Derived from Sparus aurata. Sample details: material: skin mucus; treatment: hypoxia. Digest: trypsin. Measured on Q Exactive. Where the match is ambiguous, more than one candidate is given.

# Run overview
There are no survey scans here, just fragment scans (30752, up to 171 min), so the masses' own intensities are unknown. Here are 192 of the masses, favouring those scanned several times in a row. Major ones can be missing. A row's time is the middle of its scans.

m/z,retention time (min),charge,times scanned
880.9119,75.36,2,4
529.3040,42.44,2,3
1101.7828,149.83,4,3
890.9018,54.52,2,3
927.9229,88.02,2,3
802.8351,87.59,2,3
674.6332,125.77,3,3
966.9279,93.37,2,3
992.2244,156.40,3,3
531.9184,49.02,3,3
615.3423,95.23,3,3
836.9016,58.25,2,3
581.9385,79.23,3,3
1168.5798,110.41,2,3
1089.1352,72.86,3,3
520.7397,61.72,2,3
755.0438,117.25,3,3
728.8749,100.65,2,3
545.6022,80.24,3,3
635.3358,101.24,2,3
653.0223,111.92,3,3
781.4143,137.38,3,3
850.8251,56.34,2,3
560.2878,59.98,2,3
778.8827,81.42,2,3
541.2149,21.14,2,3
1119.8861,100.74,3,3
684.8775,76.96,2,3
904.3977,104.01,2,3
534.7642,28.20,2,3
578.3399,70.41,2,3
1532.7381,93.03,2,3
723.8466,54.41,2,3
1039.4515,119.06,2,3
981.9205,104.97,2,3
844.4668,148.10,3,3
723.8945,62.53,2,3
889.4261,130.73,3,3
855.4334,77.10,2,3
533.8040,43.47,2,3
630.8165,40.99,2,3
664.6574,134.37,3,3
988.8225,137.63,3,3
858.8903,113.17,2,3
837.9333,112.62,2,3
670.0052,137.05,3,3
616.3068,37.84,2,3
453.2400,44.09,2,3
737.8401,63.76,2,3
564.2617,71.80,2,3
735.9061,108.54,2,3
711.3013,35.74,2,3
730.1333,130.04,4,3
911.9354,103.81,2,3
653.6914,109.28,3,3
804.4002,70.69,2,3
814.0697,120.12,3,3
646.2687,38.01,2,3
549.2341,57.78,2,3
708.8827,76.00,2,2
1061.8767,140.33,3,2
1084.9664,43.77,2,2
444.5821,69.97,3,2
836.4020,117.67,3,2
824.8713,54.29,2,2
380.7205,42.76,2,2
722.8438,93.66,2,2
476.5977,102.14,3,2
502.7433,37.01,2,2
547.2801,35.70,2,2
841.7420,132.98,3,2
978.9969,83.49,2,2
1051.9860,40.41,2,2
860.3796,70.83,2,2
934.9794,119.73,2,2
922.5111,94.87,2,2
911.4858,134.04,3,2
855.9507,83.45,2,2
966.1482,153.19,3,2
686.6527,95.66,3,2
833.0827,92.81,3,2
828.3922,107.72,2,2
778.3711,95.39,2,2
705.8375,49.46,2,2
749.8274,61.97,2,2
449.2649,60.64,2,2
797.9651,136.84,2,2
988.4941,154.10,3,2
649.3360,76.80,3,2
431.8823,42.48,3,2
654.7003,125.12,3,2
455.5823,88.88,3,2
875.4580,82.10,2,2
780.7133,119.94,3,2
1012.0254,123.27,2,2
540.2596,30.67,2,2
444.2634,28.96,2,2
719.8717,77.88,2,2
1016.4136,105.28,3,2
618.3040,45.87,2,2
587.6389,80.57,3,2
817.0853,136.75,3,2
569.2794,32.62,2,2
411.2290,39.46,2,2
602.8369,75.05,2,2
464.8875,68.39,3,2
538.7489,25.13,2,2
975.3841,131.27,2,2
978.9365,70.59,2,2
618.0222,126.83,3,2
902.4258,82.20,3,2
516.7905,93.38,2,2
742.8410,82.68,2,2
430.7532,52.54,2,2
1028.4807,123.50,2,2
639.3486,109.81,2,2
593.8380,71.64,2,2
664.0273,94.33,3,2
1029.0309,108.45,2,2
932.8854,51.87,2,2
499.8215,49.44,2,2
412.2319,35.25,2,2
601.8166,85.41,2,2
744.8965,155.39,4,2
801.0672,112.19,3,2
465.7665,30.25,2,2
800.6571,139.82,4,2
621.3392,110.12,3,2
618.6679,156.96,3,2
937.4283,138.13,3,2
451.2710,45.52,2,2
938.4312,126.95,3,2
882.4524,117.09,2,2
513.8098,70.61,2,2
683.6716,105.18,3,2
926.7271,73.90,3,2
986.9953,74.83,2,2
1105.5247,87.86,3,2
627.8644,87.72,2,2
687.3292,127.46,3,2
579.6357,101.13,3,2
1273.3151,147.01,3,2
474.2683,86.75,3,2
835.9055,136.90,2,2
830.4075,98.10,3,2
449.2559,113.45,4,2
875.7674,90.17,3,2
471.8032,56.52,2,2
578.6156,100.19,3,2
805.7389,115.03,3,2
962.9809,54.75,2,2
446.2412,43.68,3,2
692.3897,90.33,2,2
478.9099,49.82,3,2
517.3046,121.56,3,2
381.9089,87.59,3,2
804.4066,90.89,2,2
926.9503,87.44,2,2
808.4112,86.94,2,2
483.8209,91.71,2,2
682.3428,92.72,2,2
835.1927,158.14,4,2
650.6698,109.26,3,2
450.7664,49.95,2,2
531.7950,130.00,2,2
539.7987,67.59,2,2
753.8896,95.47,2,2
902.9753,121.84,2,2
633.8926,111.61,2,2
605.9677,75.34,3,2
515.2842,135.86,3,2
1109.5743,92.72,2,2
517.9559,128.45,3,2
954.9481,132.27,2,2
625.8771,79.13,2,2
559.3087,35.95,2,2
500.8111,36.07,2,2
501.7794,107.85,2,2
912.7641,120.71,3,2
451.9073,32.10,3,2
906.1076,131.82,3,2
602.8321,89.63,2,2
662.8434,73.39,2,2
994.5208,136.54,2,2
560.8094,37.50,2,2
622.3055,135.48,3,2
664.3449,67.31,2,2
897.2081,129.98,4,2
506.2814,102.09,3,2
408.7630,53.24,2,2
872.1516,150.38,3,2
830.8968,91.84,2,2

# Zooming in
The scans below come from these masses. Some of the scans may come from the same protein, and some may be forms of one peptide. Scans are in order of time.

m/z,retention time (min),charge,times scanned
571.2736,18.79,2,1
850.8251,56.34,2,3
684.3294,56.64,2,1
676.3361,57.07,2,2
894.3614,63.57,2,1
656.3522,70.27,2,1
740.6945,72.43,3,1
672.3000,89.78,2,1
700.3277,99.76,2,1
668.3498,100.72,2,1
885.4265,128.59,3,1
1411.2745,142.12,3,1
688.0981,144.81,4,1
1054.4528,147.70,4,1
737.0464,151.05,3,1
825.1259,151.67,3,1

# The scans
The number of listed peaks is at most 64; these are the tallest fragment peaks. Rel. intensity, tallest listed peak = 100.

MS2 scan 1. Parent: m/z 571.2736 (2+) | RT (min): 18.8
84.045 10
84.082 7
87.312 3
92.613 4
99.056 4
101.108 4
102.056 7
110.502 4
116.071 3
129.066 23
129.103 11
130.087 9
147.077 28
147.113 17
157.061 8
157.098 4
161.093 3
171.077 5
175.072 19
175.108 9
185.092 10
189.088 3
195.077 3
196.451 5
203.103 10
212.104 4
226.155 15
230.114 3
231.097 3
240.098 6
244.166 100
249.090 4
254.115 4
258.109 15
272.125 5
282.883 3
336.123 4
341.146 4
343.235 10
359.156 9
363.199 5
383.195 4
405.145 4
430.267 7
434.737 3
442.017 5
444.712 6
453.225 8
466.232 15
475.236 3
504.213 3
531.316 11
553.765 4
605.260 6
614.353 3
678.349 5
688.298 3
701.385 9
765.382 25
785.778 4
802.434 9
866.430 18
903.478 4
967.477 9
Annotated peaks:
mz,ion
147.113,y1 +K
244.166,y2 +P
343.235,y3 +V
430.267,y4 +S
531.316,y5 +T
678.349,y6 +M[+15.9949]
765.382,y7 +S
383.195,y7(2+)
866.430,y8 +T
967.477,y9 +T
175.072,b2 +SS
129.103,y1-18
130.087,y1-17
226.155,y2-18
614.353,y6-64
701.385,y7-64
802.434,y8-64
903.478,y9-64
475.236,y9-18(2+)
157.061,b2-18
258.109,b3-18
359.156,b4-18
147.077,a2
161.093,int ST-28
171.077,int ST-18
175.108,int TT-28
185.092,int TT-18
189.088,int ST
203.103,int TT
249.090,int M[+15.9949]T
336.123,int TSM[+15.9949]
84.082,imm. K-17
101.108,imm. K
Interpretation: SSTTSM[+15.9949]TSVPK
Probability: 99%

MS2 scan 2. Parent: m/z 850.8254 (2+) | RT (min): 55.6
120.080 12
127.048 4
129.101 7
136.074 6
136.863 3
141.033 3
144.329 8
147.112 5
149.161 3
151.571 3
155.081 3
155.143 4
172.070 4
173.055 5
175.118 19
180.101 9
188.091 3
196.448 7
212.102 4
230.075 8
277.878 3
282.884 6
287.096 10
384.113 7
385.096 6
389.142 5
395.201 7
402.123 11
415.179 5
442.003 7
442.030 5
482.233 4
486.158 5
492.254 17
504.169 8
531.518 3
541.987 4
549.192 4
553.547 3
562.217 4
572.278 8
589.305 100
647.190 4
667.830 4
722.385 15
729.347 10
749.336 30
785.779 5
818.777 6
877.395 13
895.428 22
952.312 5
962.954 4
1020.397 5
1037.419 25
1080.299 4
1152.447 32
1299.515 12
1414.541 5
Annotated peaks:
mz,ion
175.118,y1 +R
395.201,y3 +GY
492.254,y4 +P
589.305,y5 +P
749.336,y6 +C[+57.0215]
877.395,y7 +Q
1037.419,y8 +C[+57.0215]
1152.447,y9 +D
1299.515,y10 +F
1414.541,y11 +D
173.055,b2 +DG
287.096,b3 +N
402.123,b4 +D
549.192,b5 +F
952.312,b8 +DC[+57.0215]Q
572.278,y5-17
1020.397,y8-17
384.113,b4-18
385.096,b4-17
647.190,b6-17
155.081,int PG
172.070,int GN
230.075,int ND
120.080,imm. F
136.074,imm. Y
Interpretation: DGNDFDC[+57.0215]QC[+57.0215]PPGYR
Probability: 99%

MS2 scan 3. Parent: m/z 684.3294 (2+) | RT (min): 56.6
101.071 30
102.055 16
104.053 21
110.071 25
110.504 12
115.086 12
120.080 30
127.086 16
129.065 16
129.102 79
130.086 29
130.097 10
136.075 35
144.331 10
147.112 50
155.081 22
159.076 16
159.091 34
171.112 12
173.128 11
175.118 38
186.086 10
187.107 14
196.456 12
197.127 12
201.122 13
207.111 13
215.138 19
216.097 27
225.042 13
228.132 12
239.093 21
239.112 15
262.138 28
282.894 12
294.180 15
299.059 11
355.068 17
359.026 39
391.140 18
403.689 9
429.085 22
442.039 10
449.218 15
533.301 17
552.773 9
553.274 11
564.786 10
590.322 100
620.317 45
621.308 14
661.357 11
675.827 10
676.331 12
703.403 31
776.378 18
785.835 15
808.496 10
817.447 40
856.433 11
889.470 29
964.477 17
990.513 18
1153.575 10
Annotated peaks:
mz,ion
175.118,y1 +R
533.301,y5
590.322,y6 +G
703.403,y7 +L
817.447,y8 +N
964.477,y9 +M[+15.9949]
159.076,b2 +TG
552.773,y11-18(2+)
228.132,int LGG
104.053,imm. M
553.274,y11-18(2+)+i
Interpretation: TGSGTM[+15.9949]NLGGSLTR
Probability: 90%

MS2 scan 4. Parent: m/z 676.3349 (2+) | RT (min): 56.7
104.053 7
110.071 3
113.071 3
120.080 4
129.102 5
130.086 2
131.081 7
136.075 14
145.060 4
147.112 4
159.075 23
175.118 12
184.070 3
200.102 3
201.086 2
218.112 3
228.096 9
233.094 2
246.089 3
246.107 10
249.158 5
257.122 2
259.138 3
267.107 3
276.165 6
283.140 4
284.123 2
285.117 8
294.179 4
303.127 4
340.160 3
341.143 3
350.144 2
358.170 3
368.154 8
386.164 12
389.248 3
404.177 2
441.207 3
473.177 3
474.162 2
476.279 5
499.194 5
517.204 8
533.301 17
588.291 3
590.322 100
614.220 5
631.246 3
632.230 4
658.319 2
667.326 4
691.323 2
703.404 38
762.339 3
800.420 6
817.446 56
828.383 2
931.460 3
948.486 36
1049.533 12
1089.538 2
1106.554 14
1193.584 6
Against scan 3, the neutral mass is about 15.99 Da lighter. The peaks in common include scan 3's b2, y1, y5, y6, y7 and y8. Shifted by that mass: scan 3's y9 to 948.486.
Annotated peaks:
mz,ion
175.118,y1 +R
276.165,y2 +T
389.248,y3 +L
476.279,y4 +S
533.301,y5 +G
590.322,y6 +G
703.404,y7 +L
817.446,y8 +N
948.486,y9 +M
1049.533,y10 +T
1106.554,y11 +G
1193.584,y12 +S
159.075,b2 +TG
246.107,b3 +S
303.127,b4 +G
404.177,b5 +T
762.339,b8 +MNL
259.138,y2-17
800.420,y8-17
931.460,y9-17
1089.538,y11-17
588.291,y12-18(2+)
228.096,b3-18
285.117,b4-18
386.164,b5-18
517.204,b6-18
631.246,b7-18
632.230,b7-17
131.081,a2
218.112,a3
667.326,prec-18(2+)
145.060,int GS
233.094,int TM
246.089,int MN
104.053,imm. M
Interpretation: TGSGTMNLGGSLTR
Probability: 99%

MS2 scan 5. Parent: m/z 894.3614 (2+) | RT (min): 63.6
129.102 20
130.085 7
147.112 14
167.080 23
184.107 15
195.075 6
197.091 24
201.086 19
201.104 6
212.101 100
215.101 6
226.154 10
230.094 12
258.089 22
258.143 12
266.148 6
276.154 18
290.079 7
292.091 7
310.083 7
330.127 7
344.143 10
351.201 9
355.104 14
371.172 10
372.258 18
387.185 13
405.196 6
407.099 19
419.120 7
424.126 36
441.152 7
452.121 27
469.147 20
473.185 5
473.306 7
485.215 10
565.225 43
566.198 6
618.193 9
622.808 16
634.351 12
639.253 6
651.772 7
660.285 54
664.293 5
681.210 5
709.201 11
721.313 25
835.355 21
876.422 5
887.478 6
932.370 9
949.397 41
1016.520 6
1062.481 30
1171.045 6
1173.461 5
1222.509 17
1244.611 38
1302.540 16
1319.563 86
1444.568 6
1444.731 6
Annotated peaks:
mz,ion
147.112,y1 +K
276.154,y2 +E
405.196,y3 +E
565.225,y4 +C[+57.0215]
664.293,y5 +V
721.313,y6 +G
835.355,y7 +N
949.397,y8 +N
1062.481,y9 +L
1222.509,y10 +C[+57.0215]
1319.563,y11 +P
660.285,y11(2+)
355.104,b3 +C[+57.0215]N[-17.0265]P
469.147,b4 +N
566.198,b5 +P
129.102,y1-18
130.085,y1-17
258.143,y2-18
387.185,y3-18
932.370,y8-17
1302.540,y11-17
651.772,y11-17(2+)
452.121,b4-17
709.201,b6-17
441.152,a4
167.080,int N[-17.0265]P-28
184.107,int PN-28
195.075,int N[-17.0265]P
212.101,int PN
230.094,int PC[+57.0215]-28
258.089,int PC[+57.0215]
290.079,int C[+57.0215]E
371.172,int PC[+57.0215]L
419.120,int C[+57.0215]EE
485.215,int NPC[+57.0215]L
Interpretation: C[+57.0215]N[-17.0265]PNPC[+57.0215]LNNGVC[+57.0215]EEK
Probability: 45%
Next best: C[+57.0215]NPN[-17.0265]PC[+57.0215]LNNGVC[+57.0215]EEK (prob. 25%)
Positional isomers that this scan does not fully resolve.

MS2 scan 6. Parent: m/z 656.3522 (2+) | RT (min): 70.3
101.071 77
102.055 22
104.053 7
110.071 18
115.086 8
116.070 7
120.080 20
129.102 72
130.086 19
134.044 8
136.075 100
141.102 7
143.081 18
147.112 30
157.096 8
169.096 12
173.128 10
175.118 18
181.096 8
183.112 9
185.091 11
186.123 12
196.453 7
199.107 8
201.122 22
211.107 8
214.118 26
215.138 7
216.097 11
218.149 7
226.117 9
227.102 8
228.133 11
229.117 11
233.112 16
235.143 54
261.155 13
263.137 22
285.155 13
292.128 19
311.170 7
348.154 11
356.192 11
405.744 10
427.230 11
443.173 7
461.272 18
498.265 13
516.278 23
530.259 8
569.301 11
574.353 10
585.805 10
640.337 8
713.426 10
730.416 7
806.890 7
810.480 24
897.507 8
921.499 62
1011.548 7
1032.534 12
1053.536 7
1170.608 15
Annotated peaks:
mz,ion
147.112,y1 +K
261.155,y2 +N
461.272,y4 +SI
574.353,y5 +L
921.499,y8 +PSY
263.137,b2 +VY
129.102,y1-18
130.086,y1-17
1032.534,y9-17
516.278,y9-18(2+)
235.143,a2
348.154,int PSY
101.071,imm. Q
136.075,imm. Y
Interpretation: VYQPSYLSINK
Probability: 99%
Likely co-fragmented peptide: LSVNSPPTAVIGR (2+, m/z 655.88): y1 175.118, b2 201.122, y7 713.426, y8 810.480, y9 897.507, y10 1011.548

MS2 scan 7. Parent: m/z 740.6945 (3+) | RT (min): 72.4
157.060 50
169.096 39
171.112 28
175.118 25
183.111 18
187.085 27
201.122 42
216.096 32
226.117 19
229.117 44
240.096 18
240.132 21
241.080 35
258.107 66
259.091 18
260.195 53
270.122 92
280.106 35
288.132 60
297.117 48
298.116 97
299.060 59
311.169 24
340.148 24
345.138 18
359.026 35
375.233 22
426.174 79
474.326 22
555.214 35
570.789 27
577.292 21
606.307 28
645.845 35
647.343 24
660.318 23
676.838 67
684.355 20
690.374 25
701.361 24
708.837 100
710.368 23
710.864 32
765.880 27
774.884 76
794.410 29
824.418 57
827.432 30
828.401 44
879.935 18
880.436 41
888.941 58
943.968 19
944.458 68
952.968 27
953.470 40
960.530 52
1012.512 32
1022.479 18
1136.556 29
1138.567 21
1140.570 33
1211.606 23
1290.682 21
Annotated peaks:
mz,ion
260.195,y2 +LK
474.326,y4 +TL
960.530,y8
1290.682,y11 +SDK
645.845,y11(2+)
710.368,y12(2+) +E
774.884,y13(2+) +E
824.418,y14(2+) +V
888.941,y15(2+) +E
952.968,y16(2+) +Q
701.361,y12-18(2+)
765.880,y13-18(2+)
879.935,y15-18(2+)
880.436,y15-17(2+)
943.968,y16-18(2+)
944.458,y16-17(2+)
298.116,b2-18
426.174,b3-18
555.214,b4-18
288.132,a2
710.864,y12(2+)+i
953.470,y16(2+)+i
Interpretation: EWQEVEESDKTQQETLLK
Probability: 99%
Likely co-fragmented peptide: LGVAGAGQHISDSLR (2+, m/z 740.90): b2 171.112, y1 175.118, y3 375.233, y5 577.292, y6 690.374, y7 827.432, y9 1012.512, y11 1140.570, y12 1211.606

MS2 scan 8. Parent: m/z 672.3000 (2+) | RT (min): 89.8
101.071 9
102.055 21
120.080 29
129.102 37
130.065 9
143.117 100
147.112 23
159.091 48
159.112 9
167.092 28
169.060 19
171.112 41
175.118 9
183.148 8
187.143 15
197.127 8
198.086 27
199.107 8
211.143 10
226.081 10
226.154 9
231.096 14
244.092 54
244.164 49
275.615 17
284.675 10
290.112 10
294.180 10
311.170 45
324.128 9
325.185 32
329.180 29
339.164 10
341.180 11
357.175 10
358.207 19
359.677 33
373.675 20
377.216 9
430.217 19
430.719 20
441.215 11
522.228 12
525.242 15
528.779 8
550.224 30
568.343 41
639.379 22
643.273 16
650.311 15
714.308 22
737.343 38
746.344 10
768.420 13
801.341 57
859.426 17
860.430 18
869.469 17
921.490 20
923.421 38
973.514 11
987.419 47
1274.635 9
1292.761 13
Annotated peaks: no ion series assigned
Interpretation: no reliable match

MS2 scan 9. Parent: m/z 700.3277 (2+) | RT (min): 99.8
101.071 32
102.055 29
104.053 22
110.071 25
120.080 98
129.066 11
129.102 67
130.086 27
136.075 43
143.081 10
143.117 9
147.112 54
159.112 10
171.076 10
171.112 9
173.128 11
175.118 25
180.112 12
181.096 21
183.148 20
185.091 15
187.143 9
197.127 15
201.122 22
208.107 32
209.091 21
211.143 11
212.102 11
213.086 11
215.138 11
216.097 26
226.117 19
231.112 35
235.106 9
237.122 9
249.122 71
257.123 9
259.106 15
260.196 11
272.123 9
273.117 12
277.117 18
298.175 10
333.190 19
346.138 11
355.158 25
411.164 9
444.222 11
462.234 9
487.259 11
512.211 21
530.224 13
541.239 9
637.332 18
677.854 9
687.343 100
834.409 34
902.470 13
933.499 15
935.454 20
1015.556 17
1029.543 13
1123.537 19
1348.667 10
Annotated peaks:
mz,ion
147.112,y1 +K
333.190,y2 +W
462.234,y3 +E
687.343,y5 +PQ
834.409,y6 +F
935.454,y7 +T
1123.537,y9 +ST
277.117,b2 +EF
129.102,y1-18
130.086,y1-17
444.222,y3-18
259.106,b2-18
346.138,b3-18
102.055,a1
249.122,a2
355.158,int PQE
541.239,int PQEW
101.071,imm. Q
120.080,imm. F
Interpretation: EFSTTFPQEWK
Probability: 99%

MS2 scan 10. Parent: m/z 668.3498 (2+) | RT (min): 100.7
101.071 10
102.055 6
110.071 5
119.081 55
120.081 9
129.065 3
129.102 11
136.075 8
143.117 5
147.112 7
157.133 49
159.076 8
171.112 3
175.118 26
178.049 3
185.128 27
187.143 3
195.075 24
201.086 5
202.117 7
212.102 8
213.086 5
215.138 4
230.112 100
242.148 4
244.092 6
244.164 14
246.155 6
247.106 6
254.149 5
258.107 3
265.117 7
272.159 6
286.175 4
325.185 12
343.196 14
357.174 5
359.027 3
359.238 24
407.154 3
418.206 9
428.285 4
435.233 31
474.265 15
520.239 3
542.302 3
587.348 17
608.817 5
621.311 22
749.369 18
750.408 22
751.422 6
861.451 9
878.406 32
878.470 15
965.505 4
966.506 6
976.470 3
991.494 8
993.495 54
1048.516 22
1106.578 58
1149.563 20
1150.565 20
Annotated peaks:
mz,ion
175.118,y1 +R
246.155,y2 +A
359.238,y3 +L
474.265,y4 +D
587.348,y5 +I
750.408,y6 +Y
878.470,y7 +Q
993.495,y8 +D
1106.578,y9 +I
230.112,b2 +TQ
343.196,b3 +I
976.470,y8-17
608.817,y10-18(2+)
212.102,b2-18
213.086,b2-17
325.185,b3-18
202.117,a2
157.133,int LA-28
185.128,int LA
242.148,int QI
244.092,int DQ
357.174,int QID
407.154,int DQY
520.239,int IDQY
101.071,imm. Q
136.075,imm. Y
Interpretation: TQIDQYIDLAR
Probability: 99%

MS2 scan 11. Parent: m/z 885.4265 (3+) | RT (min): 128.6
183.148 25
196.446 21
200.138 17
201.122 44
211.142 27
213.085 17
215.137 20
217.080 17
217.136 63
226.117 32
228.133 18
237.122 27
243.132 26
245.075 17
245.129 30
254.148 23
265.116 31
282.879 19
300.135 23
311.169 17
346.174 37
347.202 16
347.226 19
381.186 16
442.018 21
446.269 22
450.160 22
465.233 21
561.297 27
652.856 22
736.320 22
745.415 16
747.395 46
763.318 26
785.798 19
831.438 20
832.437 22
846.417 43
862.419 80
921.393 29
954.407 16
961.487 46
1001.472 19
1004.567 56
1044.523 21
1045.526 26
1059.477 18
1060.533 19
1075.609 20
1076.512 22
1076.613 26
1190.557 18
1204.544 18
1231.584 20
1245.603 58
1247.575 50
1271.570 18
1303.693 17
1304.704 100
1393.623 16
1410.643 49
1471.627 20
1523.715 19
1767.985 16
Annotated peaks:
mz,ion
347.202,y3 +ATR
446.269,y4 +V
561.297,y5 +D
747.395,y7 +SV
862.419,y8 +D
961.487,y9 +V
1076.512,y10 +D
1190.557,y11 +N
1247.575,y12 +G
1410.643,y13 +Y
1523.715,y14 +I
921.393,b9
1059.477,y10-17
1393.623,y13-17
228.133,a3
450.160,int YGND
Interpretation: ASPSSTEFNPLIYGNDVDSVDVATR
Probability: 99%

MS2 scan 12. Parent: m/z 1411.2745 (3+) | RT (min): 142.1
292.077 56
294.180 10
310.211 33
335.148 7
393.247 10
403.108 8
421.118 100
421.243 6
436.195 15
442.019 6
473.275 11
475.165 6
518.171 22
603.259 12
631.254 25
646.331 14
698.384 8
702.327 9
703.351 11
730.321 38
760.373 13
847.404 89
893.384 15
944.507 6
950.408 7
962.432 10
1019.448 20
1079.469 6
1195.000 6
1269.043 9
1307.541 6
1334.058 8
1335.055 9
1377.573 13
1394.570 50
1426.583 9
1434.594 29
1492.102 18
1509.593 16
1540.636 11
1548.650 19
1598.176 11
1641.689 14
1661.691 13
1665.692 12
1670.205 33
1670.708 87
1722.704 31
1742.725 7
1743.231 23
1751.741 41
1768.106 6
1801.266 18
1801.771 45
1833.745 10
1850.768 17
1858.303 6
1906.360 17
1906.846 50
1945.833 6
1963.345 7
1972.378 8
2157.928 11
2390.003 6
Annotated peaks:
mz,ion
335.148,y2 +C[+57.0215]R
436.195,y3 +T
646.331,y5 +PL
703.351,y6 +G
760.373,y7 +G
847.404,y8 +S
962.432,y9 +D
1019.448,y10 +G
1307.541,y12 +C[+57.0215]Q
1394.570,y13 +S
1509.593,y14 +D
1665.692,y16 +GV
1722.704,y17 +G
1850.768,y18 +Q
2157.928,y21 +GHL
1079.469,y21(2+)
1195.000,y23(2+) +C[+57.0215]A
1334.058,y25(2+) +MF
1377.573,y26(2+) +S
1434.594,y27(2+) +N
1492.102,y28(2+) +D
1548.650,y29(2+) +L
1598.176,y30(2+) +V
1641.689,y31(2+) +S
1670.205,y32(2+) +G
1751.741,y33(2+) +Y
1801.266,y34(2+) +V
292.077,b2 +C[+57.0215]M
421.118,b3 +E
518.171,b4 +P
631.254,b5 +I
730.321,b6 +V
893.384,b7 +Y
950.408,b8 +G
1833.745,y18-17
1945.833,y19-18
1661.691,y32-17(2+)
1742.725,y33-18(2+)
1743.231,y33-17(2+)
403.108,b3-18
603.259,a5
702.327,a6
310.211,int PIV
473.275,int PIVY
1670.708,y32(2+)+i
1801.771,y34(2+)+i
Interpretation: C[+57.0215]MEPIVYGSVLDNSMFC[+57.0215]AGHLQGGVDSC[+57.0215]QGDSGGPLTC[+57.0215]R
Probability: 99%

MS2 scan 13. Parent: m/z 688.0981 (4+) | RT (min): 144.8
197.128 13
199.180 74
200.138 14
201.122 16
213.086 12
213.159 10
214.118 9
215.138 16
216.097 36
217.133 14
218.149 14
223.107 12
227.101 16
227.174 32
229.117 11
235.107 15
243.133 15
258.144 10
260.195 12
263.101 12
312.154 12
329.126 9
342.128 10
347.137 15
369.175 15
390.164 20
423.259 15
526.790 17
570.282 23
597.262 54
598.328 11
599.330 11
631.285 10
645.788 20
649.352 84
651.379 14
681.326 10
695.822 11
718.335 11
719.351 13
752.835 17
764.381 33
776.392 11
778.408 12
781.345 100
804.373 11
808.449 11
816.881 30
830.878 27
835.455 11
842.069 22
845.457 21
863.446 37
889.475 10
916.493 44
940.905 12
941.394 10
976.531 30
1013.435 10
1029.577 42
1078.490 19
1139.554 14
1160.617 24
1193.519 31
Annotated peaks:
mz,ion
260.195,y2 +LK
423.259,y3 +Y
649.352,y5 +PE
764.381,y6 +D
863.446,y7 +V
976.531,y8 +L
263.101,b2 +DF
1078.490,b9
1193.519,b10 +D
597.262,b10(2+)
645.788,b11(2+) +P
752.835,b13(2+) +VD
781.345,b14(2+) +G
830.878,b15(2+) +V
235.107,a2
197.128,int PV
199.180,int IL-28
201.122,int LD-28
213.086,int DP
213.159,int VI
227.101,int PE
227.174,int IL
229.117,int LD
312.154,int VDP
342.128,int DPE
369.175,int PVDG
390.164,int PEY
Interpretation: DFVDHLDHVDPVDGVILVDPEYLK
Probability: 99%

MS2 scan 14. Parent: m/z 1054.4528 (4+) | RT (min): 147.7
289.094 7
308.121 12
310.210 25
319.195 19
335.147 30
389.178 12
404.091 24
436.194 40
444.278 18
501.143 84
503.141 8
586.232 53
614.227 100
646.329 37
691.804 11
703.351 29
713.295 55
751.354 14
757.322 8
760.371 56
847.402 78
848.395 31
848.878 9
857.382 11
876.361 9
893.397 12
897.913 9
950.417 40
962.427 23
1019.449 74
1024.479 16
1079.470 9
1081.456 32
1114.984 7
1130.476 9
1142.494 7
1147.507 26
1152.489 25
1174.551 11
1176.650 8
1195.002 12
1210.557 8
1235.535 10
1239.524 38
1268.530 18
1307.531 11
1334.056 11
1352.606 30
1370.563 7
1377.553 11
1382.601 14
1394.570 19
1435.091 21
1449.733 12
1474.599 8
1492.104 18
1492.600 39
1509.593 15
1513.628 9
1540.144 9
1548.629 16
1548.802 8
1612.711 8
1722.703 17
Compared with scan 12, the neutral mass is about 17.02 Da lighter. Recurring here: scan 12's y13, y14, y17, y21(2+), y23(2+), y25(2+), y28(2+) and y29(2+). Shifted by that mass: that scan's b3 to 404.091, b4 to 501.143, b5 to 614.227, b6 to 713.295, b7 to 876.361.
Annotated peaks:
mz,ion
335.147,y2 +C[+57.0215]R
436.194,y3 +T
646.329,y5 +PL
703.351,y6 +G
760.371,y7 +G
847.402,y8 +S
962.427,y9 +D
1019.449,y10 +G
1147.507,y11 +Q
1307.531,y12 +C[+57.0215]
1394.570,y13 +S
1509.593,y14 +D
1722.703,y17 +GGV
1079.470,y21(2+)
1114.984,y22(2+) +A
1195.002,y23(2+) +C[+57.0215]
1268.530,y24(2+) +F
1334.056,y25(2+) +M
1492.104,y28(2+) +DNS
1548.629,y29(2+) +L
404.091,b3 +C[+39.9949]ME
501.143,b4 +P
614.227,b5 +I
713.295,b6 +V
876.361,b7 +Y
1130.476,y11-17
586.232,a5
289.094,int C[+57.0215]Q
308.121,int YGS
310.210,int PIV
1492.600,y28(2+)+i
Interpretation: C[+39.9949]MEPIVYGSVLDNSMFC[+57.0215]AGHLQGGVDSC[+57.0215]QGDSGGPLTC[+57.0215]R
Probability: 70%

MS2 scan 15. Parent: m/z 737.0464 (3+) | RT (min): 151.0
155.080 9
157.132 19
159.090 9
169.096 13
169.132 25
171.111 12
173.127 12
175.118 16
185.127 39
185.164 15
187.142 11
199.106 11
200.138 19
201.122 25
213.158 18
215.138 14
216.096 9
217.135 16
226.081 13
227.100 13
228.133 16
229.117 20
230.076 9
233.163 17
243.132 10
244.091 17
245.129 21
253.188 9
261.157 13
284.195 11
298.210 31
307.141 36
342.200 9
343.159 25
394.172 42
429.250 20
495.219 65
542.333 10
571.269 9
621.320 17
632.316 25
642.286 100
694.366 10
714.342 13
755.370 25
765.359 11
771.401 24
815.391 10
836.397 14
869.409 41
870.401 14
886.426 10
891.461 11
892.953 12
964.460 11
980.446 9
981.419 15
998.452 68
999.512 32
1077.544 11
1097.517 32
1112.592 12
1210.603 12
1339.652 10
Annotated peaks:
mz,ion
307.141,y2 +C[+57.0215]K
394.172,y3 +S
495.219,y4 +T
642.286,y5 +F
755.370,y6 +I
869.409,y7 +N
998.452,y8 +E
1097.517,y9 +V
1210.603,y10 +L
1339.652,y11 +E
185.127,b2 +LA
298.210,b3 +L
429.250,b4 +M
542.333,b5 +L
771.401,b7 +ND
999.512,b9 +VE
1112.592,b10 +L
980.446,y8-18
981.419,y8-17
157.132,a2
185.164,int LV-28
200.138,int LN-28
201.122,int VE-28
213.158,int LV
215.138,int EL-28
216.096,int EN-28
217.135,int LM-28
226.081,int EN-18
228.133,int LN
229.117,int VE
230.076,int ND
233.163,int IF-28
243.132,int EL
244.091,int EN
245.129,int LM
261.157,int IF
342.200,int VEL
343.159,int LND
Interpretation: LALMLNDVELVENIFTSC[+57.0215]K
Probability: 99%

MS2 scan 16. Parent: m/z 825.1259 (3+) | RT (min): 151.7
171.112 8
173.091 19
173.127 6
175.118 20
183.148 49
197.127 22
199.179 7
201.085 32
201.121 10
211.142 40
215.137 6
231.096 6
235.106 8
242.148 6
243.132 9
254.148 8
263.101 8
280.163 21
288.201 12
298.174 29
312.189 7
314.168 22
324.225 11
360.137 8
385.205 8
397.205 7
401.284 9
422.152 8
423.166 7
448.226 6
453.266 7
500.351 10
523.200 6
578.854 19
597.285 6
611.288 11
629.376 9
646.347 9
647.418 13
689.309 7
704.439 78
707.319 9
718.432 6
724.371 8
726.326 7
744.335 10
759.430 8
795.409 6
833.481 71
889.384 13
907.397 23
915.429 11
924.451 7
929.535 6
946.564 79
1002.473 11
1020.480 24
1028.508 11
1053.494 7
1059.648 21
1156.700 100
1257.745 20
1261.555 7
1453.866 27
Annotated peaks:
mz,ion
175.118,y1 +R
288.201,y2 +L
401.284,y3 +I
500.351,y4 +V
647.418,y5 +F
704.439,y6 +G
833.481,y7 +E
946.564,y8 +L
1059.648,y9 +I
1156.700,y10 +P
578.854,y10(2+)
1257.745,y11 +T
629.376,y11(2+)
1453.866,y13 +PV
201.085,b2 +AE
314.168,b3 +L
385.205,b4 +A
744.335,b7 +TEE
907.397,b8 +Y
1020.480,b9 +L
929.535,y8-17
718.432,y13-18(2+)
597.285,b6-18
726.326,b7-18
889.384,b8-18
1002.473,b9-18
173.091,a2
173.127,int VT-28
183.148,int LP-28
197.127,int PV
201.121,int VT
211.142,int LP
215.137,int EL-28
231.096,int TE
243.132,int EL
280.163,int PVT-18
298.174,int PVT
312.189,int TPI
324.225,int PIL
360.137,int TEE
422.152,int EEY
453.266,int PILE
523.200,int TEEY
Interpretation: AELATEEYLPVTPILEGFVILR
Probability: 99%
Likely co-fragmented peptide: GWGDQLIWAQTYEEALYWSR (3+, m/z 824.73): y3 448.226, y4 611.288, y5 724.371, y6 795.409, y7 924.451, y8 1053.494

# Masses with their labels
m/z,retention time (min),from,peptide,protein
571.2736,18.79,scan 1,SSTTSM[+15.9949]TSVPK,PSMD2
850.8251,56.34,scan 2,DGNDFDC[+57.0215]QC[+57.0215]PPGYR,trypsin (A0A671WY39)
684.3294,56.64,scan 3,TGSGTM[+15.9949]NLGGSLTR,CAPZB
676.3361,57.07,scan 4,TGSGTMNLGGSLTR,CAPZB
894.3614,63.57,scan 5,C[+57.0215]N[-17.0265]PNPC[+57.0215]LNNGVC[+57.0215]EEK (only a guess),"trypsin (A0A671WY39), if the peptide is right"
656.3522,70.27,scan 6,VYQPSYLSINK,MAP3K5
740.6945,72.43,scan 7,EWQEVEESDKTQQETLLK,PSMD2
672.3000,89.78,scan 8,unknown,-
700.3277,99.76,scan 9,EFSTTFPQEWK,Eukaryotic translation initiation factor 2-alpha kinase 2 (A0A671VI25)
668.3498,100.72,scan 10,TQIDQYIDLAR,rtn3
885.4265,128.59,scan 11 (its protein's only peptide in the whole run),ASPSSTEFNPLIYGNDVDSVDVATR,MADD (rests on one peptide)
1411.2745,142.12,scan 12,C[+57.0215]MEPIVYGSVLDNSMFC[+57.0215]AGHLQGGVDSC[+57.0215]QGDSGGPLTC[+57.0215]R,trypsin (A0A671WY39)
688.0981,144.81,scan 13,DFVDHLDHVDPVDGVILVDPEYLK,ARRB2
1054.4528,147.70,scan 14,C[+39.9949]MEPIVYGSVLDNSMFC[+57.0215]AGHLQGGVDSC[+57.0215]QGDSGGPLTC[+57.0215]R (uncertain),"trypsin (A0A671WY39), if the peptide is right"
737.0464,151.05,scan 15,LALMLNDVELVENIFTSC[+57.0215]K,PSMD2
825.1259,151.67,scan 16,AELATEEYLPVTPILEGFVILR,PSMD2

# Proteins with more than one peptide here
- Scans 1, 7, 15 and 16: 4 peptides of 26S proteasome non-ATPase regulatory subunit 2 (PSMD2, A0A671XJV0). These scans cover residues 80-90, 165-182, 264-282 and 878-899 of its 906 residues.
- Scans 2 and 12: 2 peptides of trypsin (LOC115596837, A0A671WY39). These scans cover residues 180-193 and 545-583 of its 628 residues. Scans 5 and 14 may belong here too.